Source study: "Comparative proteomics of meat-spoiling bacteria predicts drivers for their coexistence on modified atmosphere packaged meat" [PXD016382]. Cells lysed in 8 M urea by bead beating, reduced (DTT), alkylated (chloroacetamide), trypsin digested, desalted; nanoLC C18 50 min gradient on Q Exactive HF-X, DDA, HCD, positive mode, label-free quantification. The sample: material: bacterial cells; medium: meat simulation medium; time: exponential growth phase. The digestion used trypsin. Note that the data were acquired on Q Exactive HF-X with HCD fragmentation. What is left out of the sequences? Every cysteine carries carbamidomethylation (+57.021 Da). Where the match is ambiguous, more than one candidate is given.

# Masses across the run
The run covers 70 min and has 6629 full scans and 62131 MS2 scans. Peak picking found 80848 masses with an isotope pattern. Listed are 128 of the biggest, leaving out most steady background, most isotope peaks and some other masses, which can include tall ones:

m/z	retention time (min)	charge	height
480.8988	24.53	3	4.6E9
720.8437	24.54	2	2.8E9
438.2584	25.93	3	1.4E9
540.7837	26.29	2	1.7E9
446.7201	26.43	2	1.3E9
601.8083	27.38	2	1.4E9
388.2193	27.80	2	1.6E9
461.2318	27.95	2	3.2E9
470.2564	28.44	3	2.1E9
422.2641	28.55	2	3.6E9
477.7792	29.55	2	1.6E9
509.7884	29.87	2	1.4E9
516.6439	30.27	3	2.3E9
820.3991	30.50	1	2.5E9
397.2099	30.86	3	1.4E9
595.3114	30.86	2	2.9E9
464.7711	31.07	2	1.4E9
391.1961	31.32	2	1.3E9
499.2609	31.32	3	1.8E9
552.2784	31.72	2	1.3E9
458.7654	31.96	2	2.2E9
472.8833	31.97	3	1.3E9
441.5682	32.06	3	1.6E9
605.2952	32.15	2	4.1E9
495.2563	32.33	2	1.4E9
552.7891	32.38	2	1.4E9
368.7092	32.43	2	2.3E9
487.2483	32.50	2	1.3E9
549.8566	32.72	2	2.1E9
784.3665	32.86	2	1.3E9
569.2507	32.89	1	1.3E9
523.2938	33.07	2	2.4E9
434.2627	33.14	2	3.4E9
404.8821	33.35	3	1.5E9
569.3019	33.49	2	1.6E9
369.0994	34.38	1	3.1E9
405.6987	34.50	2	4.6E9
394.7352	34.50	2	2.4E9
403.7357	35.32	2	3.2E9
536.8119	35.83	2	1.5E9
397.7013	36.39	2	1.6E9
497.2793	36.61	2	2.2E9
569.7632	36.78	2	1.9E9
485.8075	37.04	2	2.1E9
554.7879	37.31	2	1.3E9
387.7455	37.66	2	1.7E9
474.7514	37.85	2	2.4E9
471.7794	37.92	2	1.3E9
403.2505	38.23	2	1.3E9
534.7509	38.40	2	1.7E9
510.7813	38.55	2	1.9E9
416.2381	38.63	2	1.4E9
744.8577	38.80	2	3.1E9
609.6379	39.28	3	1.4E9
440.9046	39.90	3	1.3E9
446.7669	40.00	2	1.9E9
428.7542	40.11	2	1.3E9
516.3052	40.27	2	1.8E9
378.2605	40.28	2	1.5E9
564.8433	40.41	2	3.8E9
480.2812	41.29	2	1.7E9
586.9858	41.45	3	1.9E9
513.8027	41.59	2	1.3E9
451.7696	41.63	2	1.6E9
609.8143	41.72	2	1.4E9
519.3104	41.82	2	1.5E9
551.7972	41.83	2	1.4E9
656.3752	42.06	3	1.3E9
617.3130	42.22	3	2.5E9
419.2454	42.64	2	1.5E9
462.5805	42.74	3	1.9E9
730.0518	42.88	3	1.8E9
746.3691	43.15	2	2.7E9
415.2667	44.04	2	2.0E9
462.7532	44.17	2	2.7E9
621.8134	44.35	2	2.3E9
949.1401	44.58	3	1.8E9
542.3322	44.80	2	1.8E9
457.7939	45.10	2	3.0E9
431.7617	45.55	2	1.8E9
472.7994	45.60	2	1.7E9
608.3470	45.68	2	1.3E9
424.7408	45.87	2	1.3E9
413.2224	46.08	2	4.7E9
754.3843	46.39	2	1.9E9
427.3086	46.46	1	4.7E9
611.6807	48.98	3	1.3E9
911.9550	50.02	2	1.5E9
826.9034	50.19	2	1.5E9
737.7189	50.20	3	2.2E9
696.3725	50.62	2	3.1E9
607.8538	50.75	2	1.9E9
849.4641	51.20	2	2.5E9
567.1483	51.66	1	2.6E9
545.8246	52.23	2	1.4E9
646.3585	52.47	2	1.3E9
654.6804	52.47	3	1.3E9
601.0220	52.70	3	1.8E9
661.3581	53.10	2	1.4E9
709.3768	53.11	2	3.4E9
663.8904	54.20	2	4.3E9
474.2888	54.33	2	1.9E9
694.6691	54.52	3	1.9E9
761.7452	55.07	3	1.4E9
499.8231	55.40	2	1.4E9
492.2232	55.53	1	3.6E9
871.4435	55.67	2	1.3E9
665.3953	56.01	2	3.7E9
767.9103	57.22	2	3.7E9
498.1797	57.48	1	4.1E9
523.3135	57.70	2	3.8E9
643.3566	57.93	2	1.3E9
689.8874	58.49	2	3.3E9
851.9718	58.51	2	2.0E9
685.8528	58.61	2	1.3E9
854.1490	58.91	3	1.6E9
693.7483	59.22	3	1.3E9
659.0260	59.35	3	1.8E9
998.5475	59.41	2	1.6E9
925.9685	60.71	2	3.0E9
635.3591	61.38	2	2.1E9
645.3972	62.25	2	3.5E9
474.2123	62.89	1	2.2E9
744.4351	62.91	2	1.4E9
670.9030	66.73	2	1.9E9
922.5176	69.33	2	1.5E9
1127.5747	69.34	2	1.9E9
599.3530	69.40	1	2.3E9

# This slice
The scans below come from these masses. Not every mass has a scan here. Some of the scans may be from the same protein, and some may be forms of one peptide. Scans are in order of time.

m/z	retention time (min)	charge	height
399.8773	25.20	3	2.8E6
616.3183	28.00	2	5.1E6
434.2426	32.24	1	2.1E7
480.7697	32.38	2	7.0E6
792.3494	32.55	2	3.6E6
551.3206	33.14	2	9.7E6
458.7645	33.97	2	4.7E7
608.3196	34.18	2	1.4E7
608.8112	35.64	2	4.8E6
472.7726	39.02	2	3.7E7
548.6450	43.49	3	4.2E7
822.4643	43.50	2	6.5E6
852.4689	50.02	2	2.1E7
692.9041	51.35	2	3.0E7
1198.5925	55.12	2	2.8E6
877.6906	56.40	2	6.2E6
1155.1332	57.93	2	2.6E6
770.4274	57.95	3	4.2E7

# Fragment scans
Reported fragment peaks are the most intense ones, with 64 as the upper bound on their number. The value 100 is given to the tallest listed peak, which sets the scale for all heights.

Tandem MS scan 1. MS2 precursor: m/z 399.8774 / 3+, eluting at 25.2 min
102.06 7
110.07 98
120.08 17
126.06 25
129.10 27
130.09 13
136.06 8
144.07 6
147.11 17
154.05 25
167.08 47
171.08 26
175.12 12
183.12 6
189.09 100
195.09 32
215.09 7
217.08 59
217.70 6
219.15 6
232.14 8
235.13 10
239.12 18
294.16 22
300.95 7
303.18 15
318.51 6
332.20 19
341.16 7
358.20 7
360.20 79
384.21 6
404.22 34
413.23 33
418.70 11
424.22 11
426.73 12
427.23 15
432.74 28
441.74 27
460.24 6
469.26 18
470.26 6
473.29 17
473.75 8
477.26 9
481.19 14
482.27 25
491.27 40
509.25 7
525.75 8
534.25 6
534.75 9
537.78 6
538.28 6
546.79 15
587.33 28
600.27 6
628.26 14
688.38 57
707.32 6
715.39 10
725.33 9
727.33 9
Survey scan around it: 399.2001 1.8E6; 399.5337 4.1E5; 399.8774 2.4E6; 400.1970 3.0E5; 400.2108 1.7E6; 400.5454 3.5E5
Best hit: none found

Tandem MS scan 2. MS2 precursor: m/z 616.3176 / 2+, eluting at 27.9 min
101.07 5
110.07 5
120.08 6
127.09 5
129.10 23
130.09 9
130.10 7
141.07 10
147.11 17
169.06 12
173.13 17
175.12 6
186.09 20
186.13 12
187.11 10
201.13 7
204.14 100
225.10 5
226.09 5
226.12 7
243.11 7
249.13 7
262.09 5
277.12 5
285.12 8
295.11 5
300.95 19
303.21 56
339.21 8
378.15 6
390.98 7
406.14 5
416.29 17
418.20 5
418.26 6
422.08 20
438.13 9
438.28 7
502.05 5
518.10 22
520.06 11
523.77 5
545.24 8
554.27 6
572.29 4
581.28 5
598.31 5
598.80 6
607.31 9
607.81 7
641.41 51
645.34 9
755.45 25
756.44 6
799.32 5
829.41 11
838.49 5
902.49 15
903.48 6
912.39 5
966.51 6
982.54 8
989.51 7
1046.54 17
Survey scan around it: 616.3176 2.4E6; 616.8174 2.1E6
Best hit: ANGSM[Oxidation]NPQIVGK [0.99]
From: Acetaldehyde dehydrogenase (Acetylating) (RAK27_04075, A0AAW9K6A1)
Marked peaks:
101.07 5 immonium Q
110.07 5 ?
120.08 6 ?
127.09 5 ?
129.10 23 y1-H2O
130.09 9 y1-NH3
130.10 7 ?
141.07 10 ?
147.11 17 y1
169.06 12 b2-NH3
173.13 17 ?
175.12 6 ?
186.09 20 b2
186.13 12 y2-H2O
187.11 10 y2-NH3
201.13 7 ?
204.14 100 y2
225.10 5 b3-H2O
226.09 5 b3-NH3
226.12 7 int(PQ)
243.11 7 b3
249.13 7 ?
262.09 5 int(M[Oxidation]N)
277.12 5 ?
285.12 8 ?
295.11 5 ?
300.95 19 ?
303.21 56 y3
339.21 8 int(PQI)
378.15 6 ?
390.98 7 ?
406.14 5 int(NGSM[Oxidation])
416.29 17 y4
418.20 5 ?
418.26 6 ?
422.08 20 ?
438.13 9 ?
438.28 7 int(PQIV)
502.05 5 ?
518.10 22 ?
520.06 11 ?
523.77 5 y10²⁺
545.24 8 ?
554.27 6 ?
572.29 4 y11-NH3²⁺
581.28 5 ?
598.31 5 ?
598.80 6 ?
607.31 9 precursor-H2O²⁺
607.81 7 precursor-NH3²⁺
641.41 51 y6
645.34 9 ?
755.45 25 y7
756.44 6 ?
799.32 5 b8-NH3
829.41 11 ?
838.49 5 y8-CH4SO
902.49 15 y8
903.48 6 ?
912.39 5 b9-NH3
966.51 6 ?
982.54 8 y10-CH4SO
989.51 7 ?
1046.54 17 y10

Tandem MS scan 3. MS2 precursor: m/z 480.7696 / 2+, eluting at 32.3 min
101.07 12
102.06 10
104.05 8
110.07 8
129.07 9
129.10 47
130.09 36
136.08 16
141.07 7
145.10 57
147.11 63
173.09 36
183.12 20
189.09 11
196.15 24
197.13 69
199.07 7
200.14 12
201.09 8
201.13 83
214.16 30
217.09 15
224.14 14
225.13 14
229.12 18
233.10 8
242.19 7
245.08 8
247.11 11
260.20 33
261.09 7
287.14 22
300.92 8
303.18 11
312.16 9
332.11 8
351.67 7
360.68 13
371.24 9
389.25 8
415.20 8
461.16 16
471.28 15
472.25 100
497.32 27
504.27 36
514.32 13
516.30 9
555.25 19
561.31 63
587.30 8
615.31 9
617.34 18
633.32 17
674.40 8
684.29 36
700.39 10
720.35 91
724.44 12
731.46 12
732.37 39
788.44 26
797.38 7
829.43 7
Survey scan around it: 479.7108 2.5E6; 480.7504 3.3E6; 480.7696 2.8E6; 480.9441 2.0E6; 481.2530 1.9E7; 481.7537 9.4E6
Best hit: TANIPM[Oxidation]AVK [0.99]
From: Acetaldehyde dehydrogenase (Acetylating) (RAK27_04075, A0AAW9K6A1)
Marked peaks:
101.07 12 ?
102.06 10 ?
104.05 8 immonium M
110.07 8 ?
129.07 9 ?
129.10 47 y1-H2O
130.09 36 y1-NH3
136.08 16 ?
141.07 7 ?
145.10 57 a2
147.11 63 y1
173.09 36 b2
183.12 20 ?
189.09 11 ?
196.15 24 ?
197.13 69 ?
199.07 7 ?
200.14 12 ?
201.09 8 ?
201.13 83 ?
214.16 30 ?
217.09 15 ?
224.14 14 ?
225.13 14 ?
229.12 18 ?
233.10 8 ?
242.19 7 ?
245.08 8 ?
247.11 11 ?
260.20 33 ?
261.09 7 ?
287.14 22 b3
300.92 8 ?
303.18 11 ?
312.16 9 ?
332.11 8 ?
351.67 7 ?
360.68 13 ?
371.24 9 ?
389.25 8 ?
415.20 8 int(PM[Oxidation]AV)
461.16 16 ?
471.28 15 ?
472.25 100 ?
497.32 27 y5-CH4SO
504.27 36 ?
514.32 13 ?
516.30 9 ?
555.25 19 ?
561.31 63 y5
587.30 8 ?
615.31 9 ?
617.34 18 ?
633.32 17 ?
674.40 8 y6
684.29 36 ?
700.39 10 ?
720.35 91 ?
724.44 12 y7-CH4SO
731.46 12 ?
732.37 39 ?
788.44 26 y7
797.38 7 ?
829.43 7 ?

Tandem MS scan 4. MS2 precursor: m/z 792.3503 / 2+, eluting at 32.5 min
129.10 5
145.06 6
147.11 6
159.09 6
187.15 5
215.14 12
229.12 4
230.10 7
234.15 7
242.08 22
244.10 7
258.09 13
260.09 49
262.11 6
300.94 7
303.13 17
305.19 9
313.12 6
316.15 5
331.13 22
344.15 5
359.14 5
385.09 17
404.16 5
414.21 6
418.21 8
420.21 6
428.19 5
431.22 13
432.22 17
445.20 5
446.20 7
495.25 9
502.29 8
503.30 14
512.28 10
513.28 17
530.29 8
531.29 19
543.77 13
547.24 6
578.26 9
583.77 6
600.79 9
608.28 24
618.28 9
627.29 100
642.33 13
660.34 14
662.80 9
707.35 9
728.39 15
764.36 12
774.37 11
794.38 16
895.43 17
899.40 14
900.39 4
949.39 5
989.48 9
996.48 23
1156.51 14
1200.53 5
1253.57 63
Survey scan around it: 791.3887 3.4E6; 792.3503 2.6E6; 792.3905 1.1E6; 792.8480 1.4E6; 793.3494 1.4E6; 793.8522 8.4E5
Best hit: GSDAPCTTSVGMDASK [0.99]
From: Acetaldehyde dehydrogenase (Acetylating) (RAK27_04075, A0AAW9K6A1)
Marked peaks:
129.10 5 y1-H2O
145.06 6 b2
147.11 6 y1
159.09 6 ?
187.15 5 ?
215.14 12 ?
229.12 4 ?
230.10 7 int(PC-CO)
234.15 7 y2
242.08 22 b3-H2O
244.10 7 ?
258.09 13 int(PC)
260.09 49 b3
262.11 6 ?
300.94 7 ?
303.13 17 a4
305.19 9 y3
313.12 6 b4-H2O
316.15 5 ?
331.13 22 b4
344.15 5 ?
359.14 5 int(PCT)
385.09 17 ?
404.16 5 ?
414.21 6 ?
418.21 8 ?
420.21 6 y4
428.19 5 b5
431.22 13 ?
432.22 17 ?
445.20 5 ?
446.20 7 ?
495.25 9 ?
502.29 8 ?
503.30 14 ?
512.28 10 ?
513.28 17 ?
530.29 8 ?
531.29 19 ?
543.77 13 ?
547.24 6 ?
578.26 9 ?
583.77 6 ?
600.79 9 ?
608.28 24 y6
618.28 9 y12-H2O²⁺
627.29 100 y12²⁺
642.33 13 ?
660.34 14 ?
662.80 9 y13²⁺
707.35 9 y7
728.39 15 ?
764.36 12 ?
774.37 11 ?
794.38 16 y8
895.43 17 y9
899.40 14 ?
900.39 4 ?
949.39 5 ?
989.48 9 ?
996.48 23 y10
1156.51 14 y11
1200.53 5 ?
1253.57 63 y12

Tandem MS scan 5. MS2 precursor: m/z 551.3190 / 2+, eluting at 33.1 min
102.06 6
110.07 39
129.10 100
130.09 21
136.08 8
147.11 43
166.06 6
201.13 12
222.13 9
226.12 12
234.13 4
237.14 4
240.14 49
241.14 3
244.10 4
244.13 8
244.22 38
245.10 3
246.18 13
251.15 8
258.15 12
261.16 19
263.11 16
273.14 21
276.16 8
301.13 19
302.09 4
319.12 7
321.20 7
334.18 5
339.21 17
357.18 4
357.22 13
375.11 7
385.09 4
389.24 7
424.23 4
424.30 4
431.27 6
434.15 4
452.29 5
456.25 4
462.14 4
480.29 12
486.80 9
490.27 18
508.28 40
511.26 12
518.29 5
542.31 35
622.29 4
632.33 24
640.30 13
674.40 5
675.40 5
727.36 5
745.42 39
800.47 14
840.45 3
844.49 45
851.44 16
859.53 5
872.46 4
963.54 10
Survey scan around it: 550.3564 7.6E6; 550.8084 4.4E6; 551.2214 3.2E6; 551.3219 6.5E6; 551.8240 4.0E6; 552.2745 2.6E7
Best hit: EKVINELEK [0.99]
From: Acetaldehyde dehydrogenase (Acetylating) (RAK27_04075, A0AAW9K6A1)
Marked peaks:
102.06 6 a1
110.07 39 ?
129.10 100 y1-H2O
130.09 21 y1-NH3
136.08 8 ?
147.11 43 y1
166.06 6 ?
201.13 12 ?
222.13 9 ?
226.12 12 ?
234.13 4 ?
237.14 4 ?
240.14 49 b2-H2O
241.14 3 ?
244.10 4 ?
244.13 8 ?
244.22 38 ?
245.10 3 ?
246.18 13 ?
251.15 8 ?
258.15 12 b2
261.16 19 ?
263.11 16 ?
273.14 21 ?
276.16 8 y2
301.13 19 ?
302.09 4 ?
319.12 7 ?
321.20 7 ?
334.18 5 ?
339.21 17 b3-H2O
357.18 4 int(INE)
357.22 13 b3
375.11 7 ?
385.09 4 ?
389.24 7 y3
424.23 4 ?
424.30 4 ?
431.27 6 ?
434.15 4 ?
452.29 5 b4-H2O
456.25 4 int(VINE)
462.14 4 ?
480.29 12 ?
486.80 9 y8²⁺
490.27 18 ?
508.28 40 ?
511.26 12 ?
518.29 5 y4
542.31 35 precursor-H2O²⁺
622.29 4 ?
632.33 24 y5
640.30 13 ?
674.40 5 ?
675.40 5 ?
727.36 5 ?
745.42 39 y6
800.47 14 ?
840.45 3 ?
844.49 45 y7
851.44 16 ?
859.53 5 ?
872.46 4 ?
963.54 10 ?
Probably mixed in: HYGALQGLNK, charge 2, m/z 550.80; its peaks: y2 261.16, b2 301.13, y4 431.27, b7 727.36, y8 800.47, b8 840.45, y9 963.54

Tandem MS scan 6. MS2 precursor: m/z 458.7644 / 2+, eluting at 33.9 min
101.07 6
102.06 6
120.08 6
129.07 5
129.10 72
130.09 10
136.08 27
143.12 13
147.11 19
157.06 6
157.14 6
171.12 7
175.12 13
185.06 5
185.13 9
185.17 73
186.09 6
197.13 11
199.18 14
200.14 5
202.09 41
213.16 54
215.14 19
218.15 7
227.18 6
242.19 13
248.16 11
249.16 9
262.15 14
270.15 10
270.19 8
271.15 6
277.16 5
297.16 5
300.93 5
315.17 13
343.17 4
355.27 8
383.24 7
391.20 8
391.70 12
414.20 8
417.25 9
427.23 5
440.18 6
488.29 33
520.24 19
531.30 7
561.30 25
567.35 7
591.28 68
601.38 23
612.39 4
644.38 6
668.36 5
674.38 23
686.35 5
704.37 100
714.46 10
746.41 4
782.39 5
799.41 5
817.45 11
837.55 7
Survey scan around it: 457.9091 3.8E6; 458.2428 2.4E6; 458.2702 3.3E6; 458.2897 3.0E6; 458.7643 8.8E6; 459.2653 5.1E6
Best hit: VLIAEESR [0.99]
From: Acetaldehyde dehydrogenase (Acetylating) (RAK27_04075, A0AAW9K6A1)
Marked peaks:
101.07 6 ?
102.06 6 immonium E
120.08 6 ?
129.07 5 ?
129.10 72 ?
130.09 10 ?
136.08 27 ?
143.12 13 ?
147.11 19 ?
157.06 6 ?
157.14 6 ?
171.12 7 ?
175.12 13 y1
185.06 5 ?
185.13 9 ?
185.17 73 a2
186.09 6 ?
197.13 11 ?
199.18 14 ?
200.14 5 ?
202.09 41 ?
213.16 54 b2
215.14 19 ?
218.15 7 ?
227.18 6 ?
242.19 13 ?
248.16 11 ?
249.16 9 ?
262.15 14 y2
270.15 10 ?
270.19 8 ?
271.15 6 ?
277.16 5 ?
297.16 5 ?
300.93 5 ?
315.17 13 ?
343.17 4 ?
355.27 8 ?
383.24 7 ?
391.20 8 y3
391.70 12 ?
414.20 8 ?
417.25 9 ?
427.23 5 ?
440.18 6 ?
488.29 33 ?
520.24 19 y4
531.30 7 ?
561.30 25 ?
567.35 7 ?
591.28 68 y5
601.38 23 ?
612.39 4 ?
644.38 6 ?
668.36 5 ?
674.38 23 ?
686.35 5 y6-H2O
704.37 100 y6
714.46 10 ?
746.41 4 ?
782.39 5 ?
799.41 5 ?
817.45 11 y7
837.55 7 ?

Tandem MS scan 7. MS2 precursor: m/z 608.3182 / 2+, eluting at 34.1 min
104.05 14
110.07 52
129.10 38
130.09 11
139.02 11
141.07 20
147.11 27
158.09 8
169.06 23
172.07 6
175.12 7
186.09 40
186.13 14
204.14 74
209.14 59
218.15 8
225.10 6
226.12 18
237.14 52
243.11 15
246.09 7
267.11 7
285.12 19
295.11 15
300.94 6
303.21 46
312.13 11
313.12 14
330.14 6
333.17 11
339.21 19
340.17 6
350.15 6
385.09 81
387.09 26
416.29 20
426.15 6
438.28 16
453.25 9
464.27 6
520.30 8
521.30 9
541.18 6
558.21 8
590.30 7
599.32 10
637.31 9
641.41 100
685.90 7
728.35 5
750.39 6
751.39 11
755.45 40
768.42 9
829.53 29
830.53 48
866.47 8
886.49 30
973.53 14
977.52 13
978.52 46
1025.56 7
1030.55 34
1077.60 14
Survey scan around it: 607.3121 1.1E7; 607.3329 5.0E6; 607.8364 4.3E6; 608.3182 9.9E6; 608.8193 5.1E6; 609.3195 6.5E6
Relative to scan 2, the neutral mass is about 16.00 Da lighter. The peaks in common include that scan's b2, b3, y1, y2, y3, y4, y6 and y7. Moved by the same mass: that scan's y8 to 886.49, y10 to 1030.55.
Best hit: ANGSMNPQIVGK [0.99]
From: Acetaldehyde dehydrogenase (Acetylating) (RAK27_04075, A0AAW9K6A1)
Marked peaks:
104.05 14 immonium M
110.07 52 ?
129.10 38 y1-H2O
130.09 11 y1-NH3
139.02 11 ?
141.07 20 ?
147.11 27 y1
158.09 8 a2
169.06 23 b2-NH3
172.07 6 int(NG)
175.12 7 ?
186.09 40 b2
186.13 14 y2-H2O
204.14 74 y2
209.14 59 ?
218.15 8 ?
225.10 6 b3-H2O
226.12 18 int(PQ)
237.14 52 ?
243.11 15 b3
246.09 7 int(MN)
267.11 7 ?
285.12 19 ?
295.11 15 ?
300.94 6 ?
303.21 46 y3
312.13 11 b4-H2O
313.12 14 b4-NH3
330.14 6 b4
333.17 11 ?
339.21 19 int(PQI)
340.17 6 int(NPQ)
350.15 6 ?
385.09 81 ?
387.09 26 ?
416.29 20 y4
426.15 6 ?
438.28 16 int(PQIV)
453.25 9 int(NPQI)
464.27 6 ?
520.30 8 ?
521.30 9 ?
541.18 6 ?
558.21 8 b6-NH3
590.30 7 ?
599.32 10 precursor-H2O²⁺
637.31 9 ?
641.41 100 y6
685.90 7 ?
728.35 5 ?
750.39 6 ?
751.39 11 ?
755.45 40 y7
768.42 9 ?
829.53 29 ?
830.53 48 ?
866.47 8 ?
886.49 30 y8
973.53 14 y9
977.52 13 ?
978.52 46 ?
1025.56 7 ?
1030.55 34 y10
1077.60 14 ?

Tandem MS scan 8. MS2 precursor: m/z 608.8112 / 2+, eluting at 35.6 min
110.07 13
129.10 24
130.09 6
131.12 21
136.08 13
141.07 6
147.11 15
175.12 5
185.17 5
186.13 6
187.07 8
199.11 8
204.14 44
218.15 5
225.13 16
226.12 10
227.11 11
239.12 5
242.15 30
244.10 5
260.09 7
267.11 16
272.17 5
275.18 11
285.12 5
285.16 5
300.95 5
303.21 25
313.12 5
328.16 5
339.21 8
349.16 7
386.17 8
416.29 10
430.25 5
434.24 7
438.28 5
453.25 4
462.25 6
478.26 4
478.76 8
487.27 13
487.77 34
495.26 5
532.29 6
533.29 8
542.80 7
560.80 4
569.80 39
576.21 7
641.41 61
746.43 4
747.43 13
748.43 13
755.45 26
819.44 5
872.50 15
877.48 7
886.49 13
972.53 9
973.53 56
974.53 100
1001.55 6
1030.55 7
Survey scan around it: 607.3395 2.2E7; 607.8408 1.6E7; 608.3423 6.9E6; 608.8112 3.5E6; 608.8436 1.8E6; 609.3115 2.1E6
Against scan 7, this peptide measures about 0.99 Da heavier. Recurring here: that scan's y2, y3, y4, y6, y7, y8, y9 and y10. Moved by the same mass: scan 7's b2 to 187.07, b3 to 244.10.
Best hit: AN[Deamidated]GSMNPQIVGK [0.98]
From: Acetaldehyde dehydrogenase (Acetylating) (RAK27_04075, A0AAW9K6A1)
Marked peaks:
110.07 13 ?
129.10 24 y1-H2O
130.09 6 y1-NH3
131.12 21 ?
136.08 13 ?
141.07 6 ?
147.11 15 y1
175.12 5 ?
185.17 5 ?
186.13 6 y2-H2O
187.07 8 b2
199.11 8 ?
204.14 44 y2
218.15 5 ?
225.13 16 ?
226.12 10 ?
227.11 11 ?
239.12 5 ?
242.15 30 ?
244.10 5 b3
260.09 7 int(N[Deamidated]GS)
267.11 16 ?
272.17 5 ?
275.18 11 ?
285.12 5 ?
285.16 5 ?
300.95 5 ?
303.21 25 y3
313.12 5 b4-H2O
328.16 5 ?
339.21 8 int(PQI)
349.16 7 ?
386.17 8 ?
416.29 10 y4
430.25 5 ?
434.24 7 ?
438.28 5 int(PQIV)
453.25 4 int(NPQI)
462.25 6 ?
478.26 4 y9-H2O²⁺
478.76 8 ?
487.27 13 y9²⁺
487.77 34 ?
495.26 5 ?
532.29 6 ?
533.29 8 ?
542.80 7 ?
560.80 4 ?
569.80 39 ?
576.21 7 b6
641.41 61 y6
746.43 4 ?
747.43 13 ?
748.43 13 ?
755.45 26 y7
819.44 5 ?
872.50 15 ?
877.48 7 ?
886.49 13 y8
972.53 9 ?
973.53 56 y9
974.53 100 ?
1001.55 6 ?
1030.55 7 y10

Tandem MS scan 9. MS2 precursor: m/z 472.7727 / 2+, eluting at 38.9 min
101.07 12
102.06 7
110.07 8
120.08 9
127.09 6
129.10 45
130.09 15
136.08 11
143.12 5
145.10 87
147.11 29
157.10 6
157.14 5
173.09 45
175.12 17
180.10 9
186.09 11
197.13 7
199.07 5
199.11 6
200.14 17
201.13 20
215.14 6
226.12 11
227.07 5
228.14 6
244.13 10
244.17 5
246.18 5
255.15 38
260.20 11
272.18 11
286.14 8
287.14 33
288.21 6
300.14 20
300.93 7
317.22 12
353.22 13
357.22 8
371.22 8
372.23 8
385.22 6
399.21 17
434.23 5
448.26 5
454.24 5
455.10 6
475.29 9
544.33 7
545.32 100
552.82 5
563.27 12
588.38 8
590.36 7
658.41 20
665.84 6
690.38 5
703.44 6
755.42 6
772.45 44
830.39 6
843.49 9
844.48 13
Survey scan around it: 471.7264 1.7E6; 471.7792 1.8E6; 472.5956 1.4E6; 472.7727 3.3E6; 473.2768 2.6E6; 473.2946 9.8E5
Compared with scan 3, the neutral mass is about 15.99 Da lighter. Recurring here: that scan's b2, b3 and y1. Moved by the same mass: that scan's y5 to 545.32, y6 to 658.41, y7 to 772.45.
Best hit: TANIPMAVK [0.99]
From: Acetaldehyde dehydrogenase (Acetylating) (RAK27_04075, A0AAW9K6A1)
Marked peaks:
101.07 12 ?
102.06 7 ?
110.07 8 ?
120.08 9 ?
127.09 6 ?
129.10 45 y1-H2O
130.09 15 y1-NH3
136.08 11 ?
143.12 5 ?
145.10 87 a2
147.11 29 y1
157.10 6 ?
157.14 5 ?
173.09 45 b2
175.12 17 ?
180.10 9 ?
186.09 11 int(AN)
197.13 7 ?
199.07 5 ?
199.11 6 ?
200.14 17 int(NI-CO)
201.13 20 ?
215.14 6 ?
226.12 11 ?
227.07 5 ?
228.14 6 int(NI)
244.13 10 ?
244.17 5 ?
246.18 5 y2
255.15 38 ?
260.20 11 ?
272.18 11 ?
286.14 8 ?
287.14 33 b3
288.21 6 ?
300.14 20 int(PMA)
300.93 7 ?
317.22 12 y3
353.22 13 ?
357.22 8 ?
371.22 8 ?
372.23 8 ?
385.22 6 ?
399.21 17 int(PMAV)
434.23 5 ?
448.26 5 y4
454.24 5 ?
455.10 6 ?
475.29 9 ?
544.33 7 ?
545.32 100 y5
552.82 5 ?
563.27 12 ?
588.38 8 ?
590.36 7 ?
658.41 20 y6
665.84 6 ?
690.38 5 ?
703.44 6 ?
755.42 6 y7-NH3
772.45 44 y7
830.39 6 ?
843.49 9 y8
844.48 13 ?

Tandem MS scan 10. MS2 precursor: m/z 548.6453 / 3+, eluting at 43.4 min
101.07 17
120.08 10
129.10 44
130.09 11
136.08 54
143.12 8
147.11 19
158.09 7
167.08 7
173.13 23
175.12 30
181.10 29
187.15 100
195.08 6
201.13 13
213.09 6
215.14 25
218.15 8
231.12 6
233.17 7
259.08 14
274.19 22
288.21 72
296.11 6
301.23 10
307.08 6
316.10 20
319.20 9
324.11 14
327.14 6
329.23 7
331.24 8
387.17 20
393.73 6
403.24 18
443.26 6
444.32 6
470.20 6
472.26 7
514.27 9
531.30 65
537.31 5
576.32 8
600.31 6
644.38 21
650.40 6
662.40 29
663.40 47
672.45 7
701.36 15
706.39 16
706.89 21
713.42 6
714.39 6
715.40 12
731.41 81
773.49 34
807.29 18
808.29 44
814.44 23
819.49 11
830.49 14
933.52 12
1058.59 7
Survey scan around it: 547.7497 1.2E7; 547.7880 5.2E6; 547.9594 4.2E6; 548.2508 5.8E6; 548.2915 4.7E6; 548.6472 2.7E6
Best hit: TIQDKDLVSIQEVR [0.99]
From: Acetaldehyde dehydrogenase (Acetylating) (RAK27_04075, A0AAW9K6A1)
Marked peaks:
101.07 17 immonium Q
120.08 10 ?
129.10 44 ?
130.09 11 ?
136.08 54 ?
143.12 8 ?
147.11 19 ?
158.09 7 y1-NH3
167.08 7 ?
173.13 23 int(SI-CO)
175.12 30 y1
181.10 29 ?
187.15 100 a2
195.08 6 ?
201.13 13 int(SI)
213.09 6 ?
215.14 25 b2
218.15 8 ?
231.12 6 ?
233.17 7 ?
259.08 14 ?
274.19 22 y2
288.21 72 ?
296.11 6 ?
301.23 10 ?
307.08 6 ?
316.10 20 ?
319.20 9 ?
324.11 14 ?
327.14 6 ?
329.23 7 ?
331.24 8 ?
387.17 20 ?
393.73 6 ?
403.24 18 y3
443.26 6 ?
444.32 6 ?
470.20 6 ?
472.26 7 ?
514.27 9 y4-NH3
531.30 65 y4
537.31 5 ?
576.32 8 ?
600.31 6 ?
644.38 21 y5
650.40 6 ?
662.40 29 ?
663.40 47 ?
672.45 7 ?
701.36 15 b6
706.39 16 y12-H2O²⁺
706.89 21 y12-NH3²⁺
713.42 6 ?
714.39 6 y6-NH3
715.40 12 y12²⁺
731.41 81 y6
773.49 34 ?
807.29 18 ?
808.29 44 ?
814.44 23 b7
819.49 11 ?
830.49 14 y7
933.52 12 ?
1058.59 7 y9

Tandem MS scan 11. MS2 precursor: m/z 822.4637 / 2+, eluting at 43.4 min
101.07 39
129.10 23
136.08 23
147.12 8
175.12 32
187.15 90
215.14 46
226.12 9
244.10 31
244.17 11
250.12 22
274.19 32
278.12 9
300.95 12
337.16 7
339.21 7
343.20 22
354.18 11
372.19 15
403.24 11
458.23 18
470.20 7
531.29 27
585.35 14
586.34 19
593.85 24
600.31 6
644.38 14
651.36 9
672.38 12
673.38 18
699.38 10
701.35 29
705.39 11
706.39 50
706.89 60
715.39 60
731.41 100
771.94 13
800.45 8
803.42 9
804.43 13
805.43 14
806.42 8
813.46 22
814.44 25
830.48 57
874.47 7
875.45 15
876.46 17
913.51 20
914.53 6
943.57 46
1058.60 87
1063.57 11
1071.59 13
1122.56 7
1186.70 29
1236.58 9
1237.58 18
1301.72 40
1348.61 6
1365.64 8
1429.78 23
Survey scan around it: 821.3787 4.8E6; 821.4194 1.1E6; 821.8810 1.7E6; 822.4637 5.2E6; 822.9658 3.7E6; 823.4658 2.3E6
The same neutral mass as scan 10, in a different charge state and at about the same time. Recurring here: that scan's y2, y3, y4, y5, y6, y7, y9 and y12²⁺.
Best hit: TIQDKDLVSIQEVR [0.99]
From: Acetaldehyde dehydrogenase (Acetylating) (RAK27_04075, A0AAW9K6A1)
Marked peaks:
101.07 39 immonium Q
129.10 23 ?
136.08 23 ?
147.12 8 ?
175.12 32 y1
187.15 90 a2
215.14 46 b2
226.12 9 ?
244.10 31 int(QD)
244.17 11 ?
250.12 22 ?
274.19 32 y2
278.12 9 ?
300.95 12 ?
337.16 7 ?
339.21 7 ?
343.20 22 b3
354.18 11 ?
372.19 15 int(QDK)
403.24 11 y3
458.23 18 b4
470.20 7 ?
531.29 27 y4
585.35 14 ?
586.34 19 ?
593.85 24 y10²⁺
600.31 6 ?
644.38 14 y5
651.36 9 y11²⁺
672.38 12 ?
673.38 18 ?
699.38 10 ?
701.35 29 b6
705.39 11 ?
706.39 50 y12-H2O²⁺
706.89 60 y12-NH3²⁺
715.39 60 y12²⁺
731.41 100 y6
771.94 13 y13²⁺
800.45 8 ?
803.42 9 ?
804.43 13 ?
805.43 14 ?
806.42 8 ?
813.46 22 precursor-H2O²⁺
814.44 25 b7
830.48 57 y7
874.47 7 ?
875.45 15 ?
876.46 17 ?
913.51 20 b8
914.53 6 ?
943.57 46 y8
1058.60 87 y9
1063.57 11 ?
1071.59 13 ?
1122.56 7 ?
1186.70 29 y10
1236.58 9 ?
1237.58 18 ?
1301.72 40 y11
1348.61 6 ?
1365.64 8 ?
1429.78 23 y12

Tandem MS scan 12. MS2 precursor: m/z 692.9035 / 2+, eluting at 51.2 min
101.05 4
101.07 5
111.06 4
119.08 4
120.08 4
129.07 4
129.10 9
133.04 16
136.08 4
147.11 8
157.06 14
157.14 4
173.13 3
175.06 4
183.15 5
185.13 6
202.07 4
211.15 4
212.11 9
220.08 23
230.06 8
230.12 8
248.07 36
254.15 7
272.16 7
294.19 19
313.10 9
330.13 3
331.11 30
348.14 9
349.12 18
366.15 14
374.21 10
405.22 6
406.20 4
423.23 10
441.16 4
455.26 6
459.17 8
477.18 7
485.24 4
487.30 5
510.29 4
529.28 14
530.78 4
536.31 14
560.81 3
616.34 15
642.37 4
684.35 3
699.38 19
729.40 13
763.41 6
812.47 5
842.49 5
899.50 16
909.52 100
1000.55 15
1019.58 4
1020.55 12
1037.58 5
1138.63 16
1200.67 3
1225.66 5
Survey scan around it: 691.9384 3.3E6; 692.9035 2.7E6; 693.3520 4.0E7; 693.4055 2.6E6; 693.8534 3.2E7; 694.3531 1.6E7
Best hit: IASLTGLSIPEGAR [0.90]
From: Acetaldehyde dehydrogenase (Acetylating) (RAK27_04075, A0AAW9K6A1)
Marked peaks:
101.05 4 ?
101.07 5 ?
111.06 4 ?
119.08 4 ?
120.08 4 ?
129.07 4 ?
129.10 9 ?
133.04 16 ?
136.08 4 ?
147.11 8 ?
157.06 14 ?
157.14 4 a2
173.13 3 ?
175.06 4 ?
183.15 5 ?
185.13 6 b2
202.07 4 ?
211.15 4 ?
212.11 9 ?
220.08 23 ?
230.06 8 ?
230.12 8 ?
248.07 36 ?
254.15 7 b3-H2O
272.16 7 b3
294.19 19 ?
313.10 9 ?
330.13 3 ?
331.11 30 ?
348.14 9 ?
349.12 18 ?
366.15 14 ?
374.21 10 ?
405.22 6 ?
406.20 4 ?
423.23 10 ?
441.16 4 ?
455.26 6 ?
459.17 8 ?
477.18 7 ?
485.24 4 ?
487.30 5 ?
510.29 4 ?
529.28 14 y5
530.78 4 ?
536.31 14 ?
560.81 3 ?
616.34 15 ?
642.37 4 y6
684.35 3 ?
699.38 19 ?
729.40 13 y7
763.41 6 ?
812.47 5 ?
842.49 5 y8
899.50 16 y9
909.52 100 ?
1000.55 15 y10
1019.58 4 ?
1020.55 12 ?
1037.58 5 ?
1138.63 16 ?
1200.67 3 y12
1225.66 5 ?
Probably mixed in: CSTQPIYLEFK, charge 2, m/z 693.35; its peaks: y1 147.11, b2 248.07, y2 294.19, b3 349.12, y3 423.23, b4 477.18, y4 536.31, y5 699.38, y6 812.47, y7 909.52, y8 1037.58, y9 1138.63, y10 1225.66

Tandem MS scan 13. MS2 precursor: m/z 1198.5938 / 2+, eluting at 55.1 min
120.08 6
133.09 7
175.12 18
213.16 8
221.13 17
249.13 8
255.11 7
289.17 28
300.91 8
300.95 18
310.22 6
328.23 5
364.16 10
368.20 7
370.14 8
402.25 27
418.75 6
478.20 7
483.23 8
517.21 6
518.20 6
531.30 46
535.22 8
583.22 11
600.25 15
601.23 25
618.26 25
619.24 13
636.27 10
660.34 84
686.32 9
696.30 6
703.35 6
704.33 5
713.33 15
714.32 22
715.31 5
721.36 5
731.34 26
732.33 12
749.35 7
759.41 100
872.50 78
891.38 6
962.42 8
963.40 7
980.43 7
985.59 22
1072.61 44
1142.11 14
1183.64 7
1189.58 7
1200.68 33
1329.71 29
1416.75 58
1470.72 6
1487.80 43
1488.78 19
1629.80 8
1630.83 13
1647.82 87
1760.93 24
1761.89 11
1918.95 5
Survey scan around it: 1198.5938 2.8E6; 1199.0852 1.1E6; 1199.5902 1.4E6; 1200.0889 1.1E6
Best hit: TFDNGTICASEQSIIVEEINR [0.99]
From: Acetaldehyde dehydrogenase (Acetylating) (RAK27_04075, A0AAW9K6A1)
Marked peaks:
120.08 6 immonium F
133.09 7 ?
175.12 18 y1
213.16 8 int(IV)
221.13 17 a2
249.13 8 b2
255.11 7 ?
289.17 28 y2
300.91 8 ?
300.95 18 ?
310.22 6 ?
328.23 5 ?
364.16 10 b3
368.20 7 ?
370.14 8 ?
402.25 27 y3
418.75 6 ?
478.20 7 b4
483.23 8 ?
517.21 6 b5-H2O
518.20 6 b5-NH3
531.30 46 y4
535.22 8 b5
583.22 11 ?
600.25 15 ?
601.23 25 ?
618.26 25 b6-H2O
619.24 13 b6-NH3
636.27 10 b6
660.34 84 y5
686.32 9 ?
696.30 6 ?
703.35 6 ?
704.33 5 ?
713.33 15 ?
714.32 22 ?
715.31 5 ?
721.36 5 a7
731.34 26 b7-H2O
732.33 12 b7-NH3
749.35 7 b7
759.41 100 y6
872.50 78 y7
891.38 6 b8-H2O
962.42 8 b9-H2O
963.40 7 b9-NH3
980.43 7 b9
985.59 22 y8
1072.61 44 y9
1142.11 14 ?
1183.64 7 y10-NH3
1189.58 7 precursor-H2O²⁺
1200.68 33 y10
1329.71 29 y11
1416.75 58 y12
1470.72 6 ?
1487.80 43 y13
1488.78 19 ?
1629.80 8 y14-H2O
1630.83 13 ?
1647.82 87 y14
1760.93 24 ?
1761.89 11 ?
1918.95 5 ?

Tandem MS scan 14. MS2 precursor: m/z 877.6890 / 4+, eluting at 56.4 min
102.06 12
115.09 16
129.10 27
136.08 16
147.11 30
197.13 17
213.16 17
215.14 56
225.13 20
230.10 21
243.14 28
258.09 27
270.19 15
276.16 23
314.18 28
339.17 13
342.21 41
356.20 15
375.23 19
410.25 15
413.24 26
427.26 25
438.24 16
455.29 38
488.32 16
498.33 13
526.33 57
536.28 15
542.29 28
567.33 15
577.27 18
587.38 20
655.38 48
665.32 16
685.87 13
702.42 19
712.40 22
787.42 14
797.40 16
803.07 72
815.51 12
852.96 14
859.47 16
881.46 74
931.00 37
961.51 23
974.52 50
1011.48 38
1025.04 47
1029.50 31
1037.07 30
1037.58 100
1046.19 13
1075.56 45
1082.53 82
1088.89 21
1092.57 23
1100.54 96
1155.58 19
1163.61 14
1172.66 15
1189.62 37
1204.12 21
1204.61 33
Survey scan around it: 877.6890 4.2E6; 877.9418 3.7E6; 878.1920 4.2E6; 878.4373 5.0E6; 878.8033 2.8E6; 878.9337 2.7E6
Best hit: ELEELRGSDAPCTTSVGMDASKEDLIDVLVEK with an M+1 precursor [0.99]
From: Acetaldehyde dehydrogenase (Acetylating) (RAK27_04075, A0AAW9K6A1)
Marked peaks:
102.06 12 a1
115.09 16 ?
129.10 27 y1-H2O
136.08 16 ?
147.11 30 y1
197.13 17 ?
213.16 17 int(VL)
215.14 56 a2
225.13 20 b2-H2O
230.10 21 int(PC-CO)
243.14 28 b2
258.09 27 int(PC)
270.19 15 ?
276.16 23 y2
314.18 28 ?
339.17 13 ?
342.21 41 ?
356.20 15 ?
375.23 19 y3
410.25 15 ?
413.24 26 ?
427.26 25 int(DVLV)
438.24 16 ?
455.29 38 ?
488.32 16 y4
498.33 13 ?
526.33 57 ?
536.28 15 ?
542.29 28 ?
567.33 15 ?
577.27 18 ?
587.38 20 y5
655.38 48 ?
665.32 16 ?
685.87 13 ?
702.42 19 y6
712.40 22 ?
787.42 14 y14²⁺
797.40 16 ?
803.07 72 y22³⁺
815.51 12 ?
852.96 14 y15²⁺
859.47 16 ?
881.46 74 y16²⁺
931.00 37 y17²⁺
961.51 23 ?
974.52 50 y18²⁺
1011.48 38 b9-H2O
1025.04 47 y19²⁺
1029.50 31 b9
1037.07 30 ?
1037.58 100 ?
1046.19 13 ?
1075.56 45 y20²⁺
1082.53 82 b10-H2O
1088.89 21 ?
1092.57 23 ?
1100.54 96 b10
1155.58 19 y21²⁺
1163.61 14 ?
1172.66 15 y10
1189.62 37 ?
1204.12 21 ?
1204.61 33 ?

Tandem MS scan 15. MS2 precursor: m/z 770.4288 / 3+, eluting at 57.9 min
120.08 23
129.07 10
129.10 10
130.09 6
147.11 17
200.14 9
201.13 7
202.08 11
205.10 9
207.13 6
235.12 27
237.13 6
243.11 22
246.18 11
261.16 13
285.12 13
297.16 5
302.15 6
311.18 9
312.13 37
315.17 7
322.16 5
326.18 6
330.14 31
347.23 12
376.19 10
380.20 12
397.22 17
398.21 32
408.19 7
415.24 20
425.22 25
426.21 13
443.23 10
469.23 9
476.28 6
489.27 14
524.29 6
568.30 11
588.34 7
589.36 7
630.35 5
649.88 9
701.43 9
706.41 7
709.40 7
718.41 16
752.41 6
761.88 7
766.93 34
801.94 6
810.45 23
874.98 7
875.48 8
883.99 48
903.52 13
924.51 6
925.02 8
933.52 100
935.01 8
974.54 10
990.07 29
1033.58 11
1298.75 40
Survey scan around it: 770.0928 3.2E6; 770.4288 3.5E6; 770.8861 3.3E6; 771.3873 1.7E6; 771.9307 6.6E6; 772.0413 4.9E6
Best hit: AGNSIVFSPHPNALNSILETVK with an M+1 precursor [0.99]
From: Acetaldehyde dehydrogenase (Acetylating) (RAK27_04075, A0AAW9K6A1)
Marked peaks:
120.08 23 immonium F
129.07 10 b2
129.10 10 y1-H2O
130.09 6 y1-NH3
147.11 17 y1
200.14 9 ?
201.13 7 int(SI)
202.08 11 int(NS)
205.10 9 ?
207.13 6 int(PH-CO)
235.12 27 int(PH)
237.13 6 ?
243.11 22 b3
246.18 11 y2
261.16 13 ?
285.12 13 ?
297.16 5 int(NSI-H2O)
302.15 6 a4
311.18 9 ?
312.13 37 b4-H2O
315.17 7 int(NSI)
322.16 5 int(SPH)
326.18 6 ?
330.14 31 b4
347.23 12 y3
376.19 10 ?
380.20 12 ?
397.22 17 ?
398.21 32 ?
408.19 7 ?
415.24 20 a5
425.22 25 b5-H2O
426.21 13 b5-NH3
443.23 10 b5
469.23 9 int(FSPH)
476.28 6 y4
489.27 14 ?
524.29 6 b6-H2O
568.30 11 ?
588.34 7 ?
589.36 7 y5
630.35 5 int(PHPNAL)
649.88 9 y12²⁺
701.43 9 ?
706.41 7 ?
709.40 7 y13-H2O²⁺
718.41 16 y13²⁺
752.41 6 ?
761.88 7 ?
766.93 34 y14²⁺
801.94 6 y15-NH3²⁺
810.45 23 y15²⁺
874.98 7 y16-H2O²⁺
875.48 8 y16-NH3²⁺
883.99 48 y16²⁺
903.52 13 ?
924.51 6 y17-H2O²⁺
925.02 8 y17-NH3²⁺
933.52 100 y17²⁺
935.01 8 ?
974.54 10 ?
990.07 29 y18²⁺
1033.58 11 y19²⁺
1298.75 40 y12

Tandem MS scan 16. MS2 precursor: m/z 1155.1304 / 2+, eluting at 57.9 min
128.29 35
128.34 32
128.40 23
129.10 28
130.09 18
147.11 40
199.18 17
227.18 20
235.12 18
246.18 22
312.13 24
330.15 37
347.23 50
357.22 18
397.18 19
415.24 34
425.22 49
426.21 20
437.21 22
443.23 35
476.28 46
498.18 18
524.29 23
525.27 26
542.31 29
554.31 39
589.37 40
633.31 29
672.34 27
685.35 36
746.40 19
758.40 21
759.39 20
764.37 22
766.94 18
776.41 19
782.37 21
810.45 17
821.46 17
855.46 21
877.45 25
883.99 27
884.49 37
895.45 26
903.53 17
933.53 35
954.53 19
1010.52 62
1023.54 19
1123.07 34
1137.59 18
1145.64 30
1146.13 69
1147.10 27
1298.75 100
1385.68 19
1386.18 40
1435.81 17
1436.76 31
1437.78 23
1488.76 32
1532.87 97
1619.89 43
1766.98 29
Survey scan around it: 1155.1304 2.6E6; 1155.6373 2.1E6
Best hit: AGNSIVFSPHPNALNSILETVK with an M+1 precursor [0.99]
From: Acetaldehyde dehydrogenase (Acetylating) (RAK27_04075, A0AAW9K6A1)
Marked peaks:
128.29 35 ?
128.34 32 ?
128.40 23 ?
129.10 28 y1-H2O
130.09 18 y1-NH3
147.11 40 y1
199.18 17 int(IL-CO)
227.18 20 int(IL)
235.12 18 int(PH)
246.18 22 y2
312.13 24 b4-H2O
330.15 37 b4
347.23 50 y3
357.22 18 ?
397.18 19 ?
415.24 34 a5
425.22 49 b5-H2O
426.21 20 b5-NH3
437.21 22 ?
443.23 35 b5
476.28 46 y4
498.18 18 ?
524.29 23 b6-H2O
525.27 26 b6-NH3
542.31 29 b6
554.31 39 ?
589.37 40 y5
633.31 29 ?
672.34 27 b7-NH3
685.35 36 ?
746.40 19 ?
758.40 21 b8-H2O
759.39 20 b8-NH3
764.37 22 ?
766.94 18 y14²⁺
776.41 19 b8
782.37 21 ?
810.45 17 y15²⁺
821.46 17 ?
855.46 21 ?
877.45 25 ?
883.99 27 y16²⁺
884.49 37 y16²⁺ M+1
895.45 26 ?
903.53 17 y8
933.53 35 y17²⁺
954.53 19 ?
1010.52 62 b10
1023.54 19 b20-NH3²⁺
1123.07 34 ?
1137.59 18 ?
1145.64 30 precursor-H2O²⁺
1146.13 69 precursor-NH3²⁺
1147.10 27 ?
1298.75 100 y12
1385.68 19 ?
1386.18 40 ?
1435.81 17 y13
1436.76 31 ?
1437.78 23 ?
1488.76 32 ?
1532.87 97 y14
1619.89 43 y15
1766.98 29 y16

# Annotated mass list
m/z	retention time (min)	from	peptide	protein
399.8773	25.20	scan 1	no label	-
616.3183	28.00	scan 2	ANGSM[Oxidation]NPQIVGK	Acetaldehyde dehydrogenase (Acetylating) (A0AAW9K6A1)
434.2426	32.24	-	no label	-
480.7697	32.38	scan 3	TANIPM[Oxidation]AVK	Acetaldehyde dehydrogenase (Acetylating) (A0AAW9K6A1)
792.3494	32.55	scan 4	GSDAPCTTSVGMDASK	Acetaldehyde dehydrogenase (Acetylating) (A0AAW9K6A1)
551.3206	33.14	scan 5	EKVINELEK	Acetaldehyde dehydrogenase (Acetylating) (A0AAW9K6A1)
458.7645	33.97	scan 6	VLIAEESR	Acetaldehyde dehydrogenase (Acetylating) (A0AAW9K6A1)
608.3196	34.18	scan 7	ANGSMNPQIVGK	Acetaldehyde dehydrogenase (Acetylating) (A0AAW9K6A1)
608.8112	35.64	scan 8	AN[Deamidated]GSMNPQIVGK	Acetaldehyde dehydrogenase (Acetylating) (A0AAW9K6A1)
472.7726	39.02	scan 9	TANIPMAVK	Acetaldehyde dehydrogenase (Acetylating) (A0AAW9K6A1)
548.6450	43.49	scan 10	TIQDKDLVSIQEVR	Acetaldehyde dehydrogenase (Acetylating) (A0AAW9K6A1)
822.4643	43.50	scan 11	TIQDKDLVSIQEVR	Acetaldehyde dehydrogenase (Acetylating) (A0AAW9K6A1)
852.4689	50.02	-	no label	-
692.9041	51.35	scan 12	IASLTGLSIPEGAR	Acetaldehyde dehydrogenase (Acetylating) (A0AAW9K6A1)
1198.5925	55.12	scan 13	TFDNGTICASEQSIIVEEINR	Acetaldehyde dehydrogenase (Acetylating) (A0AAW9K6A1)
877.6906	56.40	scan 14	ELEELRGSDAPCTTSVGMDASKEDLIDVLVEK with an M+1 precursor	Acetaldehyde dehydrogenase (Acetylating) (A0AAW9K6A1)
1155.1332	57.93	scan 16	AGNSIVFSPHPNALNSILETVK with an M+1 precursor	Acetaldehyde dehydrogenase (Acetylating) (A0AAW9K6A1)
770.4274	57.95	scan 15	AGNSIVFSPHPNALNSILETVK with an M+1 precursor	Acetaldehyde dehydrogenase (Acetylating) (A0AAW9K6A1)

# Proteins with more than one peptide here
- Scans 2, 3, 4, 5, 6, 7, 8, 9, 10, 11, 12, 13, 14, 15 and 16: 10 peptides of Acetaldehyde dehydrogenase (Acetylating) (RAK27_04075, A0AAW9K6A1). These scans cover residues 2-15, 135-156, 229-237, 244-273, 294-305, 310-331 and 451-482 of its 488 residues.